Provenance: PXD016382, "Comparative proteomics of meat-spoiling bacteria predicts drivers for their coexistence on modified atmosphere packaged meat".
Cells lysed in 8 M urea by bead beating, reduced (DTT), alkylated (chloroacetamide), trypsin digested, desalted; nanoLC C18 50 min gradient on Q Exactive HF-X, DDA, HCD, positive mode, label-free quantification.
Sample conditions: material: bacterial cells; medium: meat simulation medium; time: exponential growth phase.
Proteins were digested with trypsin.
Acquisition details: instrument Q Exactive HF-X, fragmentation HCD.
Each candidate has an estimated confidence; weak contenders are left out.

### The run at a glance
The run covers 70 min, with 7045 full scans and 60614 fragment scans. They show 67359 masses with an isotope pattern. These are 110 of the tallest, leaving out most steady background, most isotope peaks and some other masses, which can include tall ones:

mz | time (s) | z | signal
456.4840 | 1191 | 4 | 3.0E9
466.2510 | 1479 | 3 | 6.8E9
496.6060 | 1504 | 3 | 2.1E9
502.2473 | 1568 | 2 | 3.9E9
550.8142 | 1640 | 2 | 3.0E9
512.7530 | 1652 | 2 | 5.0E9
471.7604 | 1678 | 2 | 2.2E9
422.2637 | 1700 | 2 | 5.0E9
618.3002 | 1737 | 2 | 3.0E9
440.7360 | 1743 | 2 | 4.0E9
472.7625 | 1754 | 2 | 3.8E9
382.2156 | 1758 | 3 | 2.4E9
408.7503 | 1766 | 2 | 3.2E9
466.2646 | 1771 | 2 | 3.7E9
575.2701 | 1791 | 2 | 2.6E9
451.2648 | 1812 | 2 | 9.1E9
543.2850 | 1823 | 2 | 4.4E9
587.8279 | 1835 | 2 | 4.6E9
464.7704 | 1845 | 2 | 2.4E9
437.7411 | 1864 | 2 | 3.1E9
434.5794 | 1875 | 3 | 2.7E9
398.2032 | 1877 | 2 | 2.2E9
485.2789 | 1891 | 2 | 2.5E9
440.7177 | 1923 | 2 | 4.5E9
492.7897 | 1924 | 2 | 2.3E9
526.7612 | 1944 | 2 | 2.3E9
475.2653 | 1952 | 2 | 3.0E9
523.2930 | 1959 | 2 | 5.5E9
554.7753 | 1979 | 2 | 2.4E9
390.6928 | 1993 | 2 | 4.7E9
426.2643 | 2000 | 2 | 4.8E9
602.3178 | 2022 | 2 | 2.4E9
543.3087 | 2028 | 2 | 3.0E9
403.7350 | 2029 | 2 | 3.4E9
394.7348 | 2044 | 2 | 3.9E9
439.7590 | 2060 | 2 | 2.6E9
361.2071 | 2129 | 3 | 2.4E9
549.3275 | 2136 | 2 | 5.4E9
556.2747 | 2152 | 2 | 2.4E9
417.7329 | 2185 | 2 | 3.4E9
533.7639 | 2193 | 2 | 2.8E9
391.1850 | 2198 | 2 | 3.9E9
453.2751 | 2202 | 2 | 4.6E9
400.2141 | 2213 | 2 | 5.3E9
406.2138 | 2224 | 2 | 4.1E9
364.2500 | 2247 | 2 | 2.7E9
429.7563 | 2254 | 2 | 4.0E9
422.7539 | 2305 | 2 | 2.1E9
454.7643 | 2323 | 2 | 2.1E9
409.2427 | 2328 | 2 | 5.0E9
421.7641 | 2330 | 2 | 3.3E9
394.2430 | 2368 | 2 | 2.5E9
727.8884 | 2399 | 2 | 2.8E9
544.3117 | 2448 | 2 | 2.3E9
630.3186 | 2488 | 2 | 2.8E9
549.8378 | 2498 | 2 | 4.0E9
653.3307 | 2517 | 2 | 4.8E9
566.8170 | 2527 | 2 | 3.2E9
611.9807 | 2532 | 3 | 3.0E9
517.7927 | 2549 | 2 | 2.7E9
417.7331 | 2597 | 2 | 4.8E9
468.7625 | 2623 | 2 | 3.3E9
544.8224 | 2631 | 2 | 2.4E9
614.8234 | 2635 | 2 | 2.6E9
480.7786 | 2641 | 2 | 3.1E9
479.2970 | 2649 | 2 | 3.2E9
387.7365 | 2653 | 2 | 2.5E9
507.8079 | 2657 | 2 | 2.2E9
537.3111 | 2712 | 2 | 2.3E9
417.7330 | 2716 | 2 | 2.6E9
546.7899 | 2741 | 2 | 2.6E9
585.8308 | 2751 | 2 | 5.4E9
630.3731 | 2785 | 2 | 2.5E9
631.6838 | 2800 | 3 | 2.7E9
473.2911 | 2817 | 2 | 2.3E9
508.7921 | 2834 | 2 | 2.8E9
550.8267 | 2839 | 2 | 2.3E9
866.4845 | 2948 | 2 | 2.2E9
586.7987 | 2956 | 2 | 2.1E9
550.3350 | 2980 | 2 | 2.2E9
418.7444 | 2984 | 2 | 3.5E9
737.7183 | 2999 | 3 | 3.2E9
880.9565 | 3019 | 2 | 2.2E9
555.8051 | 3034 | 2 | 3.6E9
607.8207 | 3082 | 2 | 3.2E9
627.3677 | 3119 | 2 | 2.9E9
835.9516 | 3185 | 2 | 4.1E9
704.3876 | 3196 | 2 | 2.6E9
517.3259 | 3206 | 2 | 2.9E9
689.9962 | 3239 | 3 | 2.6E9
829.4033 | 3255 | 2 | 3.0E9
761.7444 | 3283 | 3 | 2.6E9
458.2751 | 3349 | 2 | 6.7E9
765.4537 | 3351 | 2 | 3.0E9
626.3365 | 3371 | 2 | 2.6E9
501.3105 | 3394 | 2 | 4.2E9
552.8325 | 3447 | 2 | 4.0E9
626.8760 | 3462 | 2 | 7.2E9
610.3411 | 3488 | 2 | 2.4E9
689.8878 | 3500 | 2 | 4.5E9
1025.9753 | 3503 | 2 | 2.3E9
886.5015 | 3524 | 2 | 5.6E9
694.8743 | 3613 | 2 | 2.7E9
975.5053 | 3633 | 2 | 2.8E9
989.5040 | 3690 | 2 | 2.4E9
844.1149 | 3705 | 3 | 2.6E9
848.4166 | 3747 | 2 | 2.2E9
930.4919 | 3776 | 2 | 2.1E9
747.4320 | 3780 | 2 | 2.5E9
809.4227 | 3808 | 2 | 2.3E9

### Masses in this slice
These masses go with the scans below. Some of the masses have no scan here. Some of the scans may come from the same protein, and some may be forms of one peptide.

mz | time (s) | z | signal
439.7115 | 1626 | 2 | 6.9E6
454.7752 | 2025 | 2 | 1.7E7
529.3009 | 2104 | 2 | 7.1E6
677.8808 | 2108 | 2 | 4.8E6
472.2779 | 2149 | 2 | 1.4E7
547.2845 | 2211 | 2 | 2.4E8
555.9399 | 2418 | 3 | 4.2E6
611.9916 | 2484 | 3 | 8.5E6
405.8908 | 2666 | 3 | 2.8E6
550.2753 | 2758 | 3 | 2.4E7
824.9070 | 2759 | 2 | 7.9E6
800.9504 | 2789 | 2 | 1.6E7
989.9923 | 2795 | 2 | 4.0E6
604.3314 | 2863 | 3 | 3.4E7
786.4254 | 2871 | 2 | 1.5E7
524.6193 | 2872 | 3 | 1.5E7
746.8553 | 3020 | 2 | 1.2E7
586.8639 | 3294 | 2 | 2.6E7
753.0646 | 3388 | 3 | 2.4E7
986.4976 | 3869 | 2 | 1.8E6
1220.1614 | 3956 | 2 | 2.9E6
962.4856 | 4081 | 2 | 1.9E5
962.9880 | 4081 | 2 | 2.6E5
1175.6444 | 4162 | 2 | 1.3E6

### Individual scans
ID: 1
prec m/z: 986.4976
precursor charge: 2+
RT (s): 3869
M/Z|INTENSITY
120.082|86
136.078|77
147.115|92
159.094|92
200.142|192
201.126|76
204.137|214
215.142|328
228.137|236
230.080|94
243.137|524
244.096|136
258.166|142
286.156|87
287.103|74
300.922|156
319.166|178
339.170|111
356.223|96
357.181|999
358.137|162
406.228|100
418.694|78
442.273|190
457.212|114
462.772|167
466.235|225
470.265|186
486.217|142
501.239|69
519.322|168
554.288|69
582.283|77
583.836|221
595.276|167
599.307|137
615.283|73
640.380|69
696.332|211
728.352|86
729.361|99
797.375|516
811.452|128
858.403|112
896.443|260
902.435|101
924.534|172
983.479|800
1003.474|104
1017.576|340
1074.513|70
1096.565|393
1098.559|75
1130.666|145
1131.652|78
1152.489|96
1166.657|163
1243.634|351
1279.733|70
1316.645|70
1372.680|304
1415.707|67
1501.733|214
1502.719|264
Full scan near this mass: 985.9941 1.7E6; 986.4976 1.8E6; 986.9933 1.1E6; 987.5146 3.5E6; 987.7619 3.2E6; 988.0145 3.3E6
Best hit: LENLEEFLSVTTEFDGK with an M+1 precursor - high, 99%
Source protein: ATP-dependent DNA helicase (pcrA, A0A9Q3XTY1)
Assignments:
F immonium: 120.082
y1: 147.115
internal-NL-28: 200.142
internal-LS: 201.126
y2: 204.137
a2: 215.142
internal-NL: 228.137
b2: 243.137
internal-EN: 244.096
y3: 319.166
b3-18: 339.170
b3: 357.181
a4: 442.273
y4: 466.235
b4: 470.265
b5-17: 582.283
y5: 595.276
b5: 599.307
y6: 696.332
b6: 728.352
b6 M+1: 729.361
y7: 797.375
b7-17: 858.403
y8: 896.443
y9: 983.479
y10: 1096.565
y11: 1243.634
y12: 1372.680
y13: 1501.733

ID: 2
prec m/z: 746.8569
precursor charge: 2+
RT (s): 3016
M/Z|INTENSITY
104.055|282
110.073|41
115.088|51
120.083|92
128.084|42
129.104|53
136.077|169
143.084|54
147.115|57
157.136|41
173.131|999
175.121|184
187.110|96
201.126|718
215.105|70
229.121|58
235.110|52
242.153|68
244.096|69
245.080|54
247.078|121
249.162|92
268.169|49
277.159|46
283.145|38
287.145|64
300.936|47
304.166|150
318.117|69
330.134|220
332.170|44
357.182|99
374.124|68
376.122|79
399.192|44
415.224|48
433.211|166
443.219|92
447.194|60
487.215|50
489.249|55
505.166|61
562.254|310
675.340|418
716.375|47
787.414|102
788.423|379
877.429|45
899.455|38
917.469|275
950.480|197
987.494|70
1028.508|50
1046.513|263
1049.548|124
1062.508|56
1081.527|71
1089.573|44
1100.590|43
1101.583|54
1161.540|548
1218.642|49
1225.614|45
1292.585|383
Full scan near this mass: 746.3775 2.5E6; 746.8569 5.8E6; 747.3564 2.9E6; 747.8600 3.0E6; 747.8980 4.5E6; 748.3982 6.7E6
Best hit: SLMDEELLEEER - high, 99%
Source protein: ATP-dependent DNA helicase (pcrA, A0A9Q3XTY1)
Assignments:
M immonium: 104.055
a2: 173.131
y1: 175.121
b2: 201.126
internal-DE: 245.080
internal-MD: 247.078
y2: 304.166
b3: 332.170
internal-DEE: 374.124
internal-MDE: 376.122
y3: 433.211
b4: 447.194
internal-MDEE: 505.166
y4: 562.254
y5: 675.340
y6: 788.423
y7-18: 899.455
y7: 917.469
y8-18: 1028.508
y8: 1046.513
y9: 1161.540
y10: 1292.585

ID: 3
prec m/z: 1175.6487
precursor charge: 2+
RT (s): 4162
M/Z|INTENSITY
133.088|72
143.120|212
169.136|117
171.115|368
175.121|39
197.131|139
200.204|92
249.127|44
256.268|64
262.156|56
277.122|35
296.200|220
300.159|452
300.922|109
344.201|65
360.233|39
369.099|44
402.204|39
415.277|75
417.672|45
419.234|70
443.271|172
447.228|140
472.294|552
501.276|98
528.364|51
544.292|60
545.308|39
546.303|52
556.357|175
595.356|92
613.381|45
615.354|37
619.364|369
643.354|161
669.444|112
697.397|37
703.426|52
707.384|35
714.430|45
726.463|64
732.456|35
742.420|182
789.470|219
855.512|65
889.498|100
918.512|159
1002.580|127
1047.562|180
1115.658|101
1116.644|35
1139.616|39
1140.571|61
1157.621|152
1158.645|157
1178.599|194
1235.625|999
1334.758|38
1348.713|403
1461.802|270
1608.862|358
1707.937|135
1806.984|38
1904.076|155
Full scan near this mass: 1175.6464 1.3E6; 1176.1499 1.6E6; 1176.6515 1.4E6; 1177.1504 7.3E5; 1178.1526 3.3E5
Best hit: GLEFPVVFLIGMEEGIFPLSR - high, 99%
Source protein: ATP-dependent DNA helicase (pcrA, A0A9Q3XTY1)
Assignments:
a2: 143.120
internal-PV-28: 169.136
b2: 171.115
y1: 175.121
internal-PV: 197.131
internal-EF-28: 249.127
y2: 262.156
internal-EF: 277.122
internal-PVV: 296.200
b3: 300.159
internal-FPV: 344.201
internal-VFL: 360.233
a4: 419.234
internal-FPVV: 443.271
b4: 447.228
y4: 472.294
b5: 544.292
internal-PVVFL: 556.357
a6: 615.354
y5: 619.364
b6: 643.354
internal-PVVFLI: 669.444
y6-18: 714.430
y6: 732.456
b7: 742.420
y7: 789.470
b8: 889.498
y8: 918.512
b9: 1002.580
y9: 1047.562
b10: 1115.658
y10: 1178.599
y11: 1235.625
y12: 1348.713
y13: 1461.802
y14: 1608.862
y15: 1707.937
y16: 1806.984
y17: 1904.076

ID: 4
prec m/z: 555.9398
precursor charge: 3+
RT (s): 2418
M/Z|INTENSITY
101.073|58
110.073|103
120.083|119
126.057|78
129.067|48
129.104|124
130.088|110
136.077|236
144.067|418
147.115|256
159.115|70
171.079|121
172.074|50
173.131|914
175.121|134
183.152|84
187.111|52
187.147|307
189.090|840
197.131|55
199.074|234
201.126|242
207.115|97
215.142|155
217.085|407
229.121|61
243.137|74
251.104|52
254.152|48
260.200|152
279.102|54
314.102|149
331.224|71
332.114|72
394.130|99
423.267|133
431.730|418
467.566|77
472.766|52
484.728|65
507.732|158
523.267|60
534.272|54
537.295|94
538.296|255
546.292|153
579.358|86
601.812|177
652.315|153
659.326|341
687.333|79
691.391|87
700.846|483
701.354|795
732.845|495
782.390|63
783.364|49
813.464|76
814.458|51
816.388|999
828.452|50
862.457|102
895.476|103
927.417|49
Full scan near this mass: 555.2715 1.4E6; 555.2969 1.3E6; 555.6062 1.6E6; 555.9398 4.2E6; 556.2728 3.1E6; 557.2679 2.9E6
Best hit: SLM[Oxidation]DEELLEEERR with an M+1 precursor - high, 99%
Source protein: ATP-dependent DNA helicase (pcrA, A0A9Q3XTY1)
Assignments:
a2: 173.131
y1: 175.121
b2: 201.126
y2: 331.224
y7^2: 472.766
precursor-64^3: 534.272
y8^2: 537.295
y9^2: 601.812
y10^2: 659.326
y11-64^2: 700.846
y11-64^2 M+1: 701.354
y11^2: 732.845

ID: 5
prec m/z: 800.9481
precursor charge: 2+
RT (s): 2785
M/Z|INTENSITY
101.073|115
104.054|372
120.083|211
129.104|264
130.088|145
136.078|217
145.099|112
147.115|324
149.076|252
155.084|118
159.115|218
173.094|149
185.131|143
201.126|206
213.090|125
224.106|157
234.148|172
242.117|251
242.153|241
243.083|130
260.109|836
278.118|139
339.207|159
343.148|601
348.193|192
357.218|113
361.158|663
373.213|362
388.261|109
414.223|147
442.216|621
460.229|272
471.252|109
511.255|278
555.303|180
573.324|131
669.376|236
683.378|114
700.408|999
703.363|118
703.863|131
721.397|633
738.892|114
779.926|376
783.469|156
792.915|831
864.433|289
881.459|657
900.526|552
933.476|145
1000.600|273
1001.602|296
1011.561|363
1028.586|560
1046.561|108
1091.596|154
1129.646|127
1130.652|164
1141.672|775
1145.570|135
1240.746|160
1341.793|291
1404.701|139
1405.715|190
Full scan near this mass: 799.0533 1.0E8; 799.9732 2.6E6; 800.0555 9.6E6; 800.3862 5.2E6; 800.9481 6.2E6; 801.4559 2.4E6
Best hit: MQTVIQVTPSQLQK - high, 99%
Source protein: Ribonuclease HIII (rnhC, A0ABM9V3E9)
Assignments:
Q immonium: 101.073
M immonium: 104.054
y1-18: 129.104
y1-17: 130.088
y1: 147.115
internal-TV: 201.126
internal-IQ: 242.153
b2-17: 243.083
b2: 260.109
b3-18: 343.148
b3: 361.158
y3: 388.261
b4-18: 442.216
b4: 460.229
b5-18: 555.303
y6-17: 683.378
y6: 700.408
y8: 900.526
y9-17: 1011.561
y9: 1028.586
y10: 1141.672
y11: 1240.746
y12: 1341.793

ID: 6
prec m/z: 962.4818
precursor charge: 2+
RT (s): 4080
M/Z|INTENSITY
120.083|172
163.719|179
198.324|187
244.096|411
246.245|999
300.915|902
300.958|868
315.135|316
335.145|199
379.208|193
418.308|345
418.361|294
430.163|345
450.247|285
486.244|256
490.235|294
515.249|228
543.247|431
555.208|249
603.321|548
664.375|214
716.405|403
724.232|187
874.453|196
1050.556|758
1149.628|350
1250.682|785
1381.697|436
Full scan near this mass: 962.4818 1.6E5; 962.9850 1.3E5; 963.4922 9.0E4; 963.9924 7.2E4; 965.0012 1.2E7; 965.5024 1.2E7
Best hit: DAGADLMTVIDSATIATMK - fairly high, 90%
Source protein: 3-hexulose-6-phosphate synthase (C122C_1305, A0A9Q3SX01)
Assignments:
b3: 244.096
b4: 315.135
y3: 379.208
b5: 430.163
y4: 450.247
b6: 543.247
y6: 664.375
y10: 1050.556
y11: 1149.628
y12: 1250.682
y13: 1381.697

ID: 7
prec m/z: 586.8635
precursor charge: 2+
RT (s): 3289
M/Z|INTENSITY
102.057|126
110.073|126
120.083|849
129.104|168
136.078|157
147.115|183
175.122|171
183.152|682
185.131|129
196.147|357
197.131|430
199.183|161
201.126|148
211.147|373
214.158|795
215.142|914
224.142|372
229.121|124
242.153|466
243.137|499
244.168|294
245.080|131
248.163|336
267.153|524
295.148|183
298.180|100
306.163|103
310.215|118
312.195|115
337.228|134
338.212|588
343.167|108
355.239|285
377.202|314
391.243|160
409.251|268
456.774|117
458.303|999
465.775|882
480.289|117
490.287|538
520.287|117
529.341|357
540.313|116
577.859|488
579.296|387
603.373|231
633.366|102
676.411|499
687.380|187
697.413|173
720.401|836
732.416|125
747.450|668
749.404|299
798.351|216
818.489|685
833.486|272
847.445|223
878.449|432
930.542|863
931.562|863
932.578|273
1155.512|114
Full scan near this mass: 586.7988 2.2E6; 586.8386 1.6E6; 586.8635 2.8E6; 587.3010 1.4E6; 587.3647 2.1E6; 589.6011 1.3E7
Best hit: QLLAAFAPITK - high, 99%
Source protein: ATP-dependent DNA helicase (pcrA, A0A9Q3XTY1)
Assignments:
F immonium: 120.083
y1-18: 129.104
y1: 147.115
internal-PI-28: 183.152
internal-LA: 185.131
internal-IT-18: 197.131
internal-PI: 211.147
a2: 214.158
internal-IT: 215.142
b2-18: 224.142
b2: 242.153
y2: 248.163
internal-PIT: 312.195
b3-18: 337.228
b3-17: 338.212
b3: 355.239
b4-17: 409.251
y4: 458.303
b5-17: 480.289
y5: 529.341
precursor-18^2: 577.859
y6: 676.411
b7-18: 697.413
y7: 747.450
y8: 818.489
Probable co-eluting peptide: APAHEEYIDEILAMR, 3+, precursor 586.63. Ions: y1 175.122, y2 306.163, y3 377.202, y4 490.287, y5 603.373, y6 732.416, b7 798.351, y7 847.445, b10 1155.512

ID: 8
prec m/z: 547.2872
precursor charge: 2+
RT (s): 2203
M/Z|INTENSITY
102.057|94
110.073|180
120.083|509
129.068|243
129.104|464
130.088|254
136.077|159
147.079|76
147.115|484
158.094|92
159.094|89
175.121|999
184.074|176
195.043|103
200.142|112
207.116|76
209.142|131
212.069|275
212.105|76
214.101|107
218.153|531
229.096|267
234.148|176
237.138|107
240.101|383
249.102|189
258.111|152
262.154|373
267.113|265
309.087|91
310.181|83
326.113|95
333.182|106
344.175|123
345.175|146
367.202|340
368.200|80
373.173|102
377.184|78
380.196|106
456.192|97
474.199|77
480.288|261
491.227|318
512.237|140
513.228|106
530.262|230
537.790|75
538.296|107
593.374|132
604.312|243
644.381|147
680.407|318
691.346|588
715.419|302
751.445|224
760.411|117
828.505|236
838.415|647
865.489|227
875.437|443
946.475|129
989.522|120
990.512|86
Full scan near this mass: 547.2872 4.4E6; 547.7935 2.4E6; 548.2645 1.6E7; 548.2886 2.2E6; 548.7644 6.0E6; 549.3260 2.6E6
Best hit: NNNASIIGYK - fairly high, 90%
Source protein: Ribonuclease HIII (rnhC, A0ABM9V3E9)
Assignments:
y1-18: 129.104
y1-17: 130.088
Y immonium: 136.077
y1: 147.115
b2-17: 212.069
b2: 229.096
y2: 310.181
b3-17: 326.113
y3: 367.202
y4: 480.288
y5: 593.374
y6: 680.407
y7: 751.445
y8: 865.489

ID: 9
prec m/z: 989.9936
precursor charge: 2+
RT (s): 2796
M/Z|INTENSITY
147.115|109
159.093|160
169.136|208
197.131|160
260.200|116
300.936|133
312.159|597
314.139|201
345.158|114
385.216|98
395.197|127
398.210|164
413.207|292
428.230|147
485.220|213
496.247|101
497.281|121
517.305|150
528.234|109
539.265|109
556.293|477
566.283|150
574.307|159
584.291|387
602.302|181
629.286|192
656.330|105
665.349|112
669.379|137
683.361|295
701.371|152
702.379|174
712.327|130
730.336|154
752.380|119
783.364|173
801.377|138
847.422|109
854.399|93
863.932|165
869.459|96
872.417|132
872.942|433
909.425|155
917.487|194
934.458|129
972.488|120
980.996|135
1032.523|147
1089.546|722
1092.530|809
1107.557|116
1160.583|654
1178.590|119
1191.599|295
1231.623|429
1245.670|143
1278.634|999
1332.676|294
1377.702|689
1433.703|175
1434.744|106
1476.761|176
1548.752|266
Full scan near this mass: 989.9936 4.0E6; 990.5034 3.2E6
Best hit: WGTGTVVSVTGSTNDQELK - fairly high, 90%
Source protein: ATP-dependent DNA helicase (pcrA, A0A9Q3XTY1)
Assignments:
y1: 147.115
W immonium: 159.093
y2: 260.200
b3: 345.158
b5-18: 485.220
y9^2: 496.247
y4: 517.305
a6: 574.307
b6-18: 584.291
b6: 602.302
b7-18: 683.361
b7: 701.371
y7: 847.422
b9-18: 869.459
y8: 934.458
precursor-18^2: 980.996
y10: 1092.530
y11: 1191.599
y12: 1278.634
y13: 1377.702
y14: 1476.761

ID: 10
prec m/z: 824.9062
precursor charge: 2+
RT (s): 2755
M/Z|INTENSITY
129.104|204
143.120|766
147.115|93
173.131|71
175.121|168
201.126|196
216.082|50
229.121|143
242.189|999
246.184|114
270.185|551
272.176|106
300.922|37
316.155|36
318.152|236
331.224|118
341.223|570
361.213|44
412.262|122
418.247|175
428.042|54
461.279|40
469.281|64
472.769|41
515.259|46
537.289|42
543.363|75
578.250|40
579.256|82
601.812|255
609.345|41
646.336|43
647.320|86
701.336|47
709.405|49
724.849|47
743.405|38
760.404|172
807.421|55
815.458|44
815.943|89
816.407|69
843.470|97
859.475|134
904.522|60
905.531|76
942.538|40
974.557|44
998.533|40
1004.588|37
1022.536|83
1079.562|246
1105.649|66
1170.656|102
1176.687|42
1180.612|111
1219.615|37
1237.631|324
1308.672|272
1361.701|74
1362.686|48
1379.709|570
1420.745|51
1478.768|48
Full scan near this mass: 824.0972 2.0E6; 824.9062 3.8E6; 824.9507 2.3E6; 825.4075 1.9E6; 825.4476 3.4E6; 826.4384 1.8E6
Best hit: SLMDEELLEEERR - fairly high, 90%
Source protein: ATP-dependent DNA helicase (pcrA, A0A9Q3XTY1)
Assignments:
a2: 173.131
y1: 175.121
b2: 201.126
y2: 331.224
y7^2: 472.769
y8^2: 537.289
y9^2: 601.812
y5-17: 701.336
y11^2: 724.849

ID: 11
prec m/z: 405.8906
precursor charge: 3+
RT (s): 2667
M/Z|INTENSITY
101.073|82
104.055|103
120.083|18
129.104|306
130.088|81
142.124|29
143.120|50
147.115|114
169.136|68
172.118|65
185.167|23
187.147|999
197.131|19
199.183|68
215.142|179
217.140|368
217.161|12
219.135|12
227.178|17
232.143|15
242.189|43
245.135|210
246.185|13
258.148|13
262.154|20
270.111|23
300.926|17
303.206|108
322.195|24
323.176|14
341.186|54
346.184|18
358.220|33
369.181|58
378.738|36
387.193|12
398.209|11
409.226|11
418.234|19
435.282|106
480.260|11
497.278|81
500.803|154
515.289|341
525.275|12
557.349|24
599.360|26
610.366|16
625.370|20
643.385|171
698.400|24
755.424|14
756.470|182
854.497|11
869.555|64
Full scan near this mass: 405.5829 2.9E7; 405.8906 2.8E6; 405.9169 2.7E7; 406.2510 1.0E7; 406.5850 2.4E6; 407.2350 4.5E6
Best hit: none found

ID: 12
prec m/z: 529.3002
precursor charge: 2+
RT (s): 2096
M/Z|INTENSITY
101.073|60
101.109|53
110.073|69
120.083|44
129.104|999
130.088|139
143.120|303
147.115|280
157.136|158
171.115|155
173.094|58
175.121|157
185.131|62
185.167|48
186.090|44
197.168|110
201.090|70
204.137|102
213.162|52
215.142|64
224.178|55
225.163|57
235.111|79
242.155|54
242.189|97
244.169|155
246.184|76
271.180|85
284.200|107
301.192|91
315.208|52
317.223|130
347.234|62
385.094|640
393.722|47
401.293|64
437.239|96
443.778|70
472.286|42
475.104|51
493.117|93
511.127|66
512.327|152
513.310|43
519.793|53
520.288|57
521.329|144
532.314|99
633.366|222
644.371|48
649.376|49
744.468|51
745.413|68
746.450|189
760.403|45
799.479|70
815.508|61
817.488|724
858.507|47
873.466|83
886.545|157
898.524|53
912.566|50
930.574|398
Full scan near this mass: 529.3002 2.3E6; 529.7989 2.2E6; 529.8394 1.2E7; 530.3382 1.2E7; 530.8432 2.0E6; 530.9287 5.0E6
Best hit: AISHNFALGK - high, 99%
Source protein: Ribonuclease HIII (rnhC, A0ABM9V3E9)
Assignments:
K immonium: 101.109
H immonium: 110.073
F immonium: 120.083
y1-18: 129.104
y1-17: 130.088
y1: 147.115
a2: 157.136
b2: 185.131
y2: 204.137
a3: 244.169
y3: 317.223
y7^2: 393.722
y8^2: 437.239
y6: 649.376
y8: 873.466
Probable co-eluting peptide: KLALTGQSLK, 2+, precursor 529.84. Ions: b2 242.189, y3 347.234, y5 532.314, y6 633.366, y7 746.450, b8 799.479, y8 817.488, b9 912.566, y9 930.574

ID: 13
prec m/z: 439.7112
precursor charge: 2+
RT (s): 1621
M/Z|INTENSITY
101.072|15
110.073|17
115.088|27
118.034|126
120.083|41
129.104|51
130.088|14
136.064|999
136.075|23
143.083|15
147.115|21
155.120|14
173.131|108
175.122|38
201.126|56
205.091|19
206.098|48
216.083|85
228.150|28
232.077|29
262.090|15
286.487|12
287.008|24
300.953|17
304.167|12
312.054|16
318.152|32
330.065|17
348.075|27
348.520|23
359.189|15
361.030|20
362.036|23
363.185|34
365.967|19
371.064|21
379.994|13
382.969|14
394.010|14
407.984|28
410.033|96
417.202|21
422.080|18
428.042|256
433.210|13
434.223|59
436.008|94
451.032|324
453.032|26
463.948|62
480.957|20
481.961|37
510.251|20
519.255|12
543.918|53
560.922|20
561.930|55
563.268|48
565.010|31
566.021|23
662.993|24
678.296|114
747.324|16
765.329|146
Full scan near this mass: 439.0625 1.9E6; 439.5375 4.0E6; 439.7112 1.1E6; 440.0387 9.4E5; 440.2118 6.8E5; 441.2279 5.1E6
Best hit: LSDEAGMR - high, 99%
Source protein: Ribonuclease HIII (rnhC, A0ABM9V3E9)
Assignments:
a2: 173.131
y1: 175.122
b2: 201.126
y3: 363.185
y4: 434.223
y5: 563.268
y6: 678.296
y7-18: 747.324
y7: 765.329

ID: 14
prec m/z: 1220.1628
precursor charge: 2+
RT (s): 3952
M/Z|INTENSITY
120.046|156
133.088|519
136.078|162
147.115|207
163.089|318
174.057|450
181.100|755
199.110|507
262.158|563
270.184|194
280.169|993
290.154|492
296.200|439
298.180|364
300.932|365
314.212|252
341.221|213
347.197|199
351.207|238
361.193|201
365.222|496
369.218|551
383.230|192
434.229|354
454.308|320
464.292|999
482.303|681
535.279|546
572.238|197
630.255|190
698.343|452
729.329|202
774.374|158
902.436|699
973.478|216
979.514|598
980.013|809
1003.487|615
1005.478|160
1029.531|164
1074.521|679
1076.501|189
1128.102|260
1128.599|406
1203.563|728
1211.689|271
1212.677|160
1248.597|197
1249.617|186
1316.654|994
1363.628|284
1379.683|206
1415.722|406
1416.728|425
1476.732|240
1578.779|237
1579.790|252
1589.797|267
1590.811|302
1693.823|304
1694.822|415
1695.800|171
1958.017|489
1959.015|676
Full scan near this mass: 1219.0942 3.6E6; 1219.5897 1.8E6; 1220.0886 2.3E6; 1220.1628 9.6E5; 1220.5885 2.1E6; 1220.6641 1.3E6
Best hit: IAPTVPTGILIDQFAQESTYFK - fairly high, 90%
Source protein: Ribonuclease HIII (rnhC, A0ABM9V3E9)
Assignments:
Y immonium: 136.078
y1: 147.115
internal-PTV-18: 280.169
internal-PTV: 298.180
b4-18: 365.222
internal-APTV: 369.218
b4: 383.230
a5: 454.308
b5-18: 464.292
b5: 482.303
y6: 774.374
y7: 902.436
y8: 973.478
y17^2: 979.514
y17^2 M+1: 980.013
y20^2: 1128.102
y20^2 M+1: 1128.599
y10: 1248.597
y11: 1363.628
y12: 1476.732
y13: 1589.797
y13 M+1: 1590.811
y17: 1958.017
y17 M+1: 1959.015

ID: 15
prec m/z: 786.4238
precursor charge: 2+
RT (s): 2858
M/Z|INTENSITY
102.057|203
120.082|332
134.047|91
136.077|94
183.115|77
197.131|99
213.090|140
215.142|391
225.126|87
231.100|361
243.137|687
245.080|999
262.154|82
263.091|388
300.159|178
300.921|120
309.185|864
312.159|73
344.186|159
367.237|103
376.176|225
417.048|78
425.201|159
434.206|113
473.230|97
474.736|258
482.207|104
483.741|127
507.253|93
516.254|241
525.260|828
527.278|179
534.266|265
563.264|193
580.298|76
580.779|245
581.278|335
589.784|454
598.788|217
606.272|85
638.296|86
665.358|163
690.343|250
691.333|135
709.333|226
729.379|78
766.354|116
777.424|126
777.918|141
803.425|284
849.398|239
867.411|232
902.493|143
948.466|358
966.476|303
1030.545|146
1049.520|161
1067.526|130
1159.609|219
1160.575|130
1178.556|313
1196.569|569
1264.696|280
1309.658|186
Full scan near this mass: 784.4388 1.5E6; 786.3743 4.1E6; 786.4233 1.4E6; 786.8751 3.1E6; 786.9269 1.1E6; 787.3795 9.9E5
Best hit: EIGIEQVIYHQSR - high, 99%
Source protein: 3-hexulose-6-phosphate synthase (C122C_1305, A0A9Q3SX01)
Assignments:
a1: 102.057
Y immonium: 136.077
a2: 215.142
b2-18: 225.126
b2: 243.137
y2: 262.154
b3: 300.159
y4: 527.278
y9^2: 580.298
y11^2: 665.358
y5: 690.343
precursor-18^2: 777.424
y6: 803.425
y7: 902.493
y8: 1030.545
y9: 1159.609
Probable co-eluting peptide: EGGHTVGAGTVTEIED, 2+, precursor 786.37. Ions: y1 134.047, y2 263.091, y3 376.176, b5 482.207, b6 581.278, y5 606.272, b7 638.296, b8 709.333, b9 766.354, b10 867.411, b11 966.476, b12 1067.526, b13 1196.569, b14 1309.658

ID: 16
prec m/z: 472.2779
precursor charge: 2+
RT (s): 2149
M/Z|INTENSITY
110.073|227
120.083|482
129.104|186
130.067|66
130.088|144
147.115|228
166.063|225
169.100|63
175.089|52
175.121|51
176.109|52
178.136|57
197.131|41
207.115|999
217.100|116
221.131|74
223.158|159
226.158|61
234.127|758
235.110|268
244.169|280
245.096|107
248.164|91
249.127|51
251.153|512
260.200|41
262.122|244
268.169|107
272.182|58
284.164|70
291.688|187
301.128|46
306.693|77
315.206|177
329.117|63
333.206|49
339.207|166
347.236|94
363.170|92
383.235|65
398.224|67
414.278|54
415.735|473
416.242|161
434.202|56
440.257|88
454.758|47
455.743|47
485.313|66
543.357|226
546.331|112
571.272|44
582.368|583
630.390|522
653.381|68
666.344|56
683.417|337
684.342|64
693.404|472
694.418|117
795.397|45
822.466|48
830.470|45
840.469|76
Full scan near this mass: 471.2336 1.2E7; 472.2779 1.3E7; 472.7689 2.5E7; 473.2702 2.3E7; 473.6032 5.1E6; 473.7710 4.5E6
Best hit: LHFANTLK - high, 99%
Source protein: Ribonuclease HIII (rnhC, A0ABM9V3E9)
Assignments:
H immonium: 110.073
F immonium: 120.083
y1-18: 129.104
y1-17: 130.088
y1: 147.115
a2: 223.158
b2: 251.153
y2: 260.200
b3: 398.224
y7^2: 415.735
y5: 546.331
b6-18: 666.344
y6: 693.404
y7: 830.470
Probable co-eluting peptide: NFTPAVAPK, 2+, precursor 472.77. Ions: y2 244.169, b2 262.122, y3 315.206, b3 363.170, y4 414.278, y5 485.313, y6 582.368, y7 683.417

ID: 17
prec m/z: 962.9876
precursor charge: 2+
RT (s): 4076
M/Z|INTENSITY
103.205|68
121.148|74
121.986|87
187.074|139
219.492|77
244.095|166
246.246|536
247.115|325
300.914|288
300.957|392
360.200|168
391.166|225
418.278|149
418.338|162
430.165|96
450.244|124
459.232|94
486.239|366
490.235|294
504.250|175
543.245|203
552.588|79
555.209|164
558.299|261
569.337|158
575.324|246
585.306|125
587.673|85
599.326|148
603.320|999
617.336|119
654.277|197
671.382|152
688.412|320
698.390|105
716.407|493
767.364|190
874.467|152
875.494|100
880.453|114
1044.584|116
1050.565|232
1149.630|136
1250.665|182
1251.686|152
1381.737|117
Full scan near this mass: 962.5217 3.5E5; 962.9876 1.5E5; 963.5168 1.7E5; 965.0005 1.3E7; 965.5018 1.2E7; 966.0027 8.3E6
Best hit: DAGADLMTVIDSATIATMK with an M+1 precursor - fairly high, 90%
Source protein: 3-hexulose-6-phosphate synthase (C122C_1305, A0A9Q3SX01)
Assignments:
b2: 187.074
b3: 244.095
b5: 430.165
y4: 450.244
b6: 543.245
y11^2: 575.324
y12-17^2: 617.336
y10: 1050.565
y11: 1149.630
y12: 1250.665
y13: 1381.737

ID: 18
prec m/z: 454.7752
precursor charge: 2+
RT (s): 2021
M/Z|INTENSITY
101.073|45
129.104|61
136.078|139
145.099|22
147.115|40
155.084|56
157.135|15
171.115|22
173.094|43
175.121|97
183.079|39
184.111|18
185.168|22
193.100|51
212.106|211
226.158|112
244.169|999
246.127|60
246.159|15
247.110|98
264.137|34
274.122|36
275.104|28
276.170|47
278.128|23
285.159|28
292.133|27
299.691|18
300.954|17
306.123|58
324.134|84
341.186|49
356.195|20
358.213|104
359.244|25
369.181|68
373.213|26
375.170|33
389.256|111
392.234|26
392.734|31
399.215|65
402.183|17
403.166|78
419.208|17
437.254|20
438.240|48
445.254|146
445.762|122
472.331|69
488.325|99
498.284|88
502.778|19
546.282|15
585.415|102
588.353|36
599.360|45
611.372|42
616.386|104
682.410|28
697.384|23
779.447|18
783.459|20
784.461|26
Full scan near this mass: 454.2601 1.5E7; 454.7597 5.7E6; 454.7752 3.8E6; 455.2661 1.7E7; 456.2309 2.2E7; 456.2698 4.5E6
Best hit: KFLFEPK - fairly high, 90%
Source protein: Capsular biosynthesis protein (CKN69_01935, A0A7Z8G6P2, Carnobacterium divergens)
Assignments:
y1-18: 129.104
y1: 147.115
y2-18: 226.158
y2: 244.169
y3: 373.213
b3: 389.256
precursor-18^2: 445.762

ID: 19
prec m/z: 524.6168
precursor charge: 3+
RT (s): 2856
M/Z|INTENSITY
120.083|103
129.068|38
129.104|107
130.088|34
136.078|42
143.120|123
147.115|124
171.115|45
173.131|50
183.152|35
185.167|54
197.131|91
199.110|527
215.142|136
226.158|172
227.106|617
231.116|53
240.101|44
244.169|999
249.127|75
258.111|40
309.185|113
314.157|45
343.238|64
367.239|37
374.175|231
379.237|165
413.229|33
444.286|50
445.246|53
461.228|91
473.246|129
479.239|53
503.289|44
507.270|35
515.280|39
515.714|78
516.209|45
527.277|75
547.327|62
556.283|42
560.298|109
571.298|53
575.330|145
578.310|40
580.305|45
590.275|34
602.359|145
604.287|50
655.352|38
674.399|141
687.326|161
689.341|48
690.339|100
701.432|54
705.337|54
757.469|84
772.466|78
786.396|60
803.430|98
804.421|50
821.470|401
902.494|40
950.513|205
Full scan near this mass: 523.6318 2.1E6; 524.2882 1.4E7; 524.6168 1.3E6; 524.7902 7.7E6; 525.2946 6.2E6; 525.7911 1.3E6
The same neutral mass as scan 15, in a different charge state and at about the same time. The peaks in common include scan 15's y4, y5, y6, y7 and y9^2.
Best hit: EIGIEQVIYHQSR - fairly high, 90%
Source protein: 3-hexulose-6-phosphate synthase (C122C_1305, A0A9Q3SX01)
Assignments:
Y immonium: 136.078
a2: 215.142
y8-17^2: 507.270
y4: 527.277
y9-18^2: 571.298
y9^2: 580.305
y5: 690.339
y6-17: 786.396
y6: 803.430
y7: 902.494
Probable co-eluting peptide: EFAVVNLEK, 2+, precursor 524.79. Ions: y1 147.115, y4 503.289, y5 602.359, y6 701.432, y7 772.466

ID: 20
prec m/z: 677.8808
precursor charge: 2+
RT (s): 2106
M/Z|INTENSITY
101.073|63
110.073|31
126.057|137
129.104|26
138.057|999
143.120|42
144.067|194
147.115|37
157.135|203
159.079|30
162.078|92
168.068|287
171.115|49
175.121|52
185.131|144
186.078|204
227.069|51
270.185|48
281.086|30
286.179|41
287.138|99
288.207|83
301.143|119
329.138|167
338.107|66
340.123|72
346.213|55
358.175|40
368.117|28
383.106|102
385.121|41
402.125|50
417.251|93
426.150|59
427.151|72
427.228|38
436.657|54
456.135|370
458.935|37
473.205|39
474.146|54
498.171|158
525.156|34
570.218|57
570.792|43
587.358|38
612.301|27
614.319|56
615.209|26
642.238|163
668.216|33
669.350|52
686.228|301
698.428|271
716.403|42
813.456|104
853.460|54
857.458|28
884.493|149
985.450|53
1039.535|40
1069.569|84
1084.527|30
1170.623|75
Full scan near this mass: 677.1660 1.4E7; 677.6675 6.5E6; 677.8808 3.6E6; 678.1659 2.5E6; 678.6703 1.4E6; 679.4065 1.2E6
Best hit: AITGQADPALAAQK - high, 99%
Source protein: 3-hexulose-6-phosphate synthase (C122C_1305, A0A9Q3SX01)
Assignments:
Q immonium: 101.073
y1-18: 129.104
y1: 147.115
a2: 157.135
b2: 185.131
b3: 286.179
internal-TGQ: 287.138
y3: 346.213
internal-TGQA: 358.175
y4: 417.251
y7: 698.428
y8: 813.456
y9: 884.493
y11: 1069.569
y12: 1170.623

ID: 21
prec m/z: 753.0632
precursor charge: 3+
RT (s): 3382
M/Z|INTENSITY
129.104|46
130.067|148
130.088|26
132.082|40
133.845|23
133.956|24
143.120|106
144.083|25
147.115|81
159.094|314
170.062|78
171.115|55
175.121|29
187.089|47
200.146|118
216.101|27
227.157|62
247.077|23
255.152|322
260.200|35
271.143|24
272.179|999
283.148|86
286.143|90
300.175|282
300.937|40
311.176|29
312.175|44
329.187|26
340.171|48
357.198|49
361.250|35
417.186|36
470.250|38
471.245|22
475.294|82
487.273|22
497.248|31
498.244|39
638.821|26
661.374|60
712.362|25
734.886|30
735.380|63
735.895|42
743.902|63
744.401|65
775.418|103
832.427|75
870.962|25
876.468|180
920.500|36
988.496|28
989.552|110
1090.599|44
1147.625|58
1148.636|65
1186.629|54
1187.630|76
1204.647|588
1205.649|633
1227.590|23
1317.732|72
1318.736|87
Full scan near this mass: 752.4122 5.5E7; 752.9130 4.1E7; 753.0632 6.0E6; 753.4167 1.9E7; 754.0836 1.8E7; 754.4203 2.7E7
Best hit: AVDMVAAQLLQQGADLNHYAK with an M+1 precursor - fairly high, 90%
Source protein: Ribonuclease HIII (rnhC, A0ABM9V3E9)
Assignments:
y1-18: 129.104
y1-17: 130.088
a2: 143.120
y1: 147.115
b2: 171.115
b3: 286.143
b4: 417.186
b5-18: 498.244
y13^2: 735.895
y16^2: 870.962
y17^2: 920.500
y9: 988.496
y11-17: 1227.590

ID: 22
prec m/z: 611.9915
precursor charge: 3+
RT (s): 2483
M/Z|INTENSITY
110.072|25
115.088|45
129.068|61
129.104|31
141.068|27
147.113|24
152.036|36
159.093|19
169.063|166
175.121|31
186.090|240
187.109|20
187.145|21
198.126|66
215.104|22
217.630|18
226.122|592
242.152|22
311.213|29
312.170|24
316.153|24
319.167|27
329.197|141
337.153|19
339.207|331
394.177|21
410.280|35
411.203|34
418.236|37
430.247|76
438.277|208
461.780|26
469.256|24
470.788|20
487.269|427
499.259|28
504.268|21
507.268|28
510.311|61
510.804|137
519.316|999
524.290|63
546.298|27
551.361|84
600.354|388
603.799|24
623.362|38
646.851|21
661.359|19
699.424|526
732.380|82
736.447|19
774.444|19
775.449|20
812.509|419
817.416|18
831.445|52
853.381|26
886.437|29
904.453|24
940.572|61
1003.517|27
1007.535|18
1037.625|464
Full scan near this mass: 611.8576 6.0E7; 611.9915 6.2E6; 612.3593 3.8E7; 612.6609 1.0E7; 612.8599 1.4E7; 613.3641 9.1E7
Best hit: KISGTTGGDSVVWQVGDK - fairly high, 90%
Source protein: ATP-dependent DNA helicase (pcrA, A0A9Q3XTY1)
Assignments:
y1-18: 129.104
y1: 147.113
W immonium: 159.093
b3-18: 311.213
y3: 319.167
y4: 418.236
y5: 546.298
y6: 732.380
b9: 817.416
y7: 831.445
b10-18: 886.437
b10: 904.453
b11: 1003.517
Probable co-eluting peptide: GQPQIVIGTPGR, 2+, precursor 611.86. Ions: y1 175.121, b2 186.090, y3 329.197, b4 411.203, y4 430.247, y5 487.269, b5 524.290, y6 600.354, b6 623.362, y7 699.424, b7 736.447, y8 812.509, y9 940.572, y10 1037.625

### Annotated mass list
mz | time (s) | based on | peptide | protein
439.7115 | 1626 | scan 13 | LSDEAGMR | rnhC
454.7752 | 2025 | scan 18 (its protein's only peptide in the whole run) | KFLFEPK | Capsular biosynthesis protein (A0A7Z8G6P2) (rests on one peptide)
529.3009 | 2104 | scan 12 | AISHNFALGK | rnhC
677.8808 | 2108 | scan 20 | AITGQADPALAAQK | 3-hexulose-6-phosphate synthase (A0A9Q3SX01)
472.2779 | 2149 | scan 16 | LHFANTLK | rnhC
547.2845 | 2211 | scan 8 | NNNASIIGYK | rnhC
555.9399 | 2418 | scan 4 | SLM[Oxidation]DEELLEEERR with an M+1 precursor | pcrA
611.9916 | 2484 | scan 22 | KISGTTGGDSVVWQVGDK | pcrA
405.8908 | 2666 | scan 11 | not assigned | -
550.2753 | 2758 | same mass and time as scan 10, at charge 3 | SLMDEELLEEERR | pcrA
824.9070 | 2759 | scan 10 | SLMDEELLEEERR | pcrA
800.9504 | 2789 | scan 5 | MQTVIQVTPSQLQK | rnhC
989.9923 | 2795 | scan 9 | WGTGTVVSVTGSTNDQELK | pcrA
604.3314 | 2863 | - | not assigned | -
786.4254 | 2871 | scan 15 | EIGIEQVIYHQSR | 3-hexulose-6-phosphate synthase (A0A9Q3SX01)
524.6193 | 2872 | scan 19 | EIGIEQVIYHQSR | 3-hexulose-6-phosphate synthase (A0A9Q3SX01)
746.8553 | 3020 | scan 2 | SLMDEELLEEER | pcrA
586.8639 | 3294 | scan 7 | QLLAAFAPITK | pcrA
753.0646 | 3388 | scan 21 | AVDMVAAQLLQQGADLNHYAK with an M+1 precursor | rnhC
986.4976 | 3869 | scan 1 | LENLEEFLSVTTEFDGK with an M+1 precursor | pcrA
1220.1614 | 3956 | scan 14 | IAPTVPTGILIDQFAQESTYFK | rnhC
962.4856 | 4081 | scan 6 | DAGADLMTVIDSATIATMK | 3-hexulose-6-phosphate synthase (A0A9Q3SX01)
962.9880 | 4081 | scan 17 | DAGADLMTVIDSATIATMK with an M+1 precursor | 3-hexulose-6-phosphate synthase (A0A9Q3SX01)
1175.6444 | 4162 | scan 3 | GLEFPVVFLIGMEEGIFPLSR | pcrA

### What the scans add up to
- Scans 1, 2, 3, 4, 7, 9, 10 and 22: 7 peptides of ATP-dependent DNA helicase (pcrA, A0A9Q3XTY1). These scans cover residues 509-525, 570-603, 684-701, 707-725 and 735-745 of its 747 residues.
- Scans 5, 8, 12, 13, 14, 16 and 21: 7 peptides of Ribonuclease HIII (rnhC, A0ABM9V3E9). These scans cover residues 15-28, 51-60, 193-202, 207-228, 274-281 and 289-317 of its 323 residues.
- Scans 6, 15, 17, 19 and 20: 3 peptides of 3-hexulose-6-phosphate synthase (C122C_1305, A0A9Q3SX01). These scans cover residues 78-96, 123-135 and 189-202 of its 212 residues.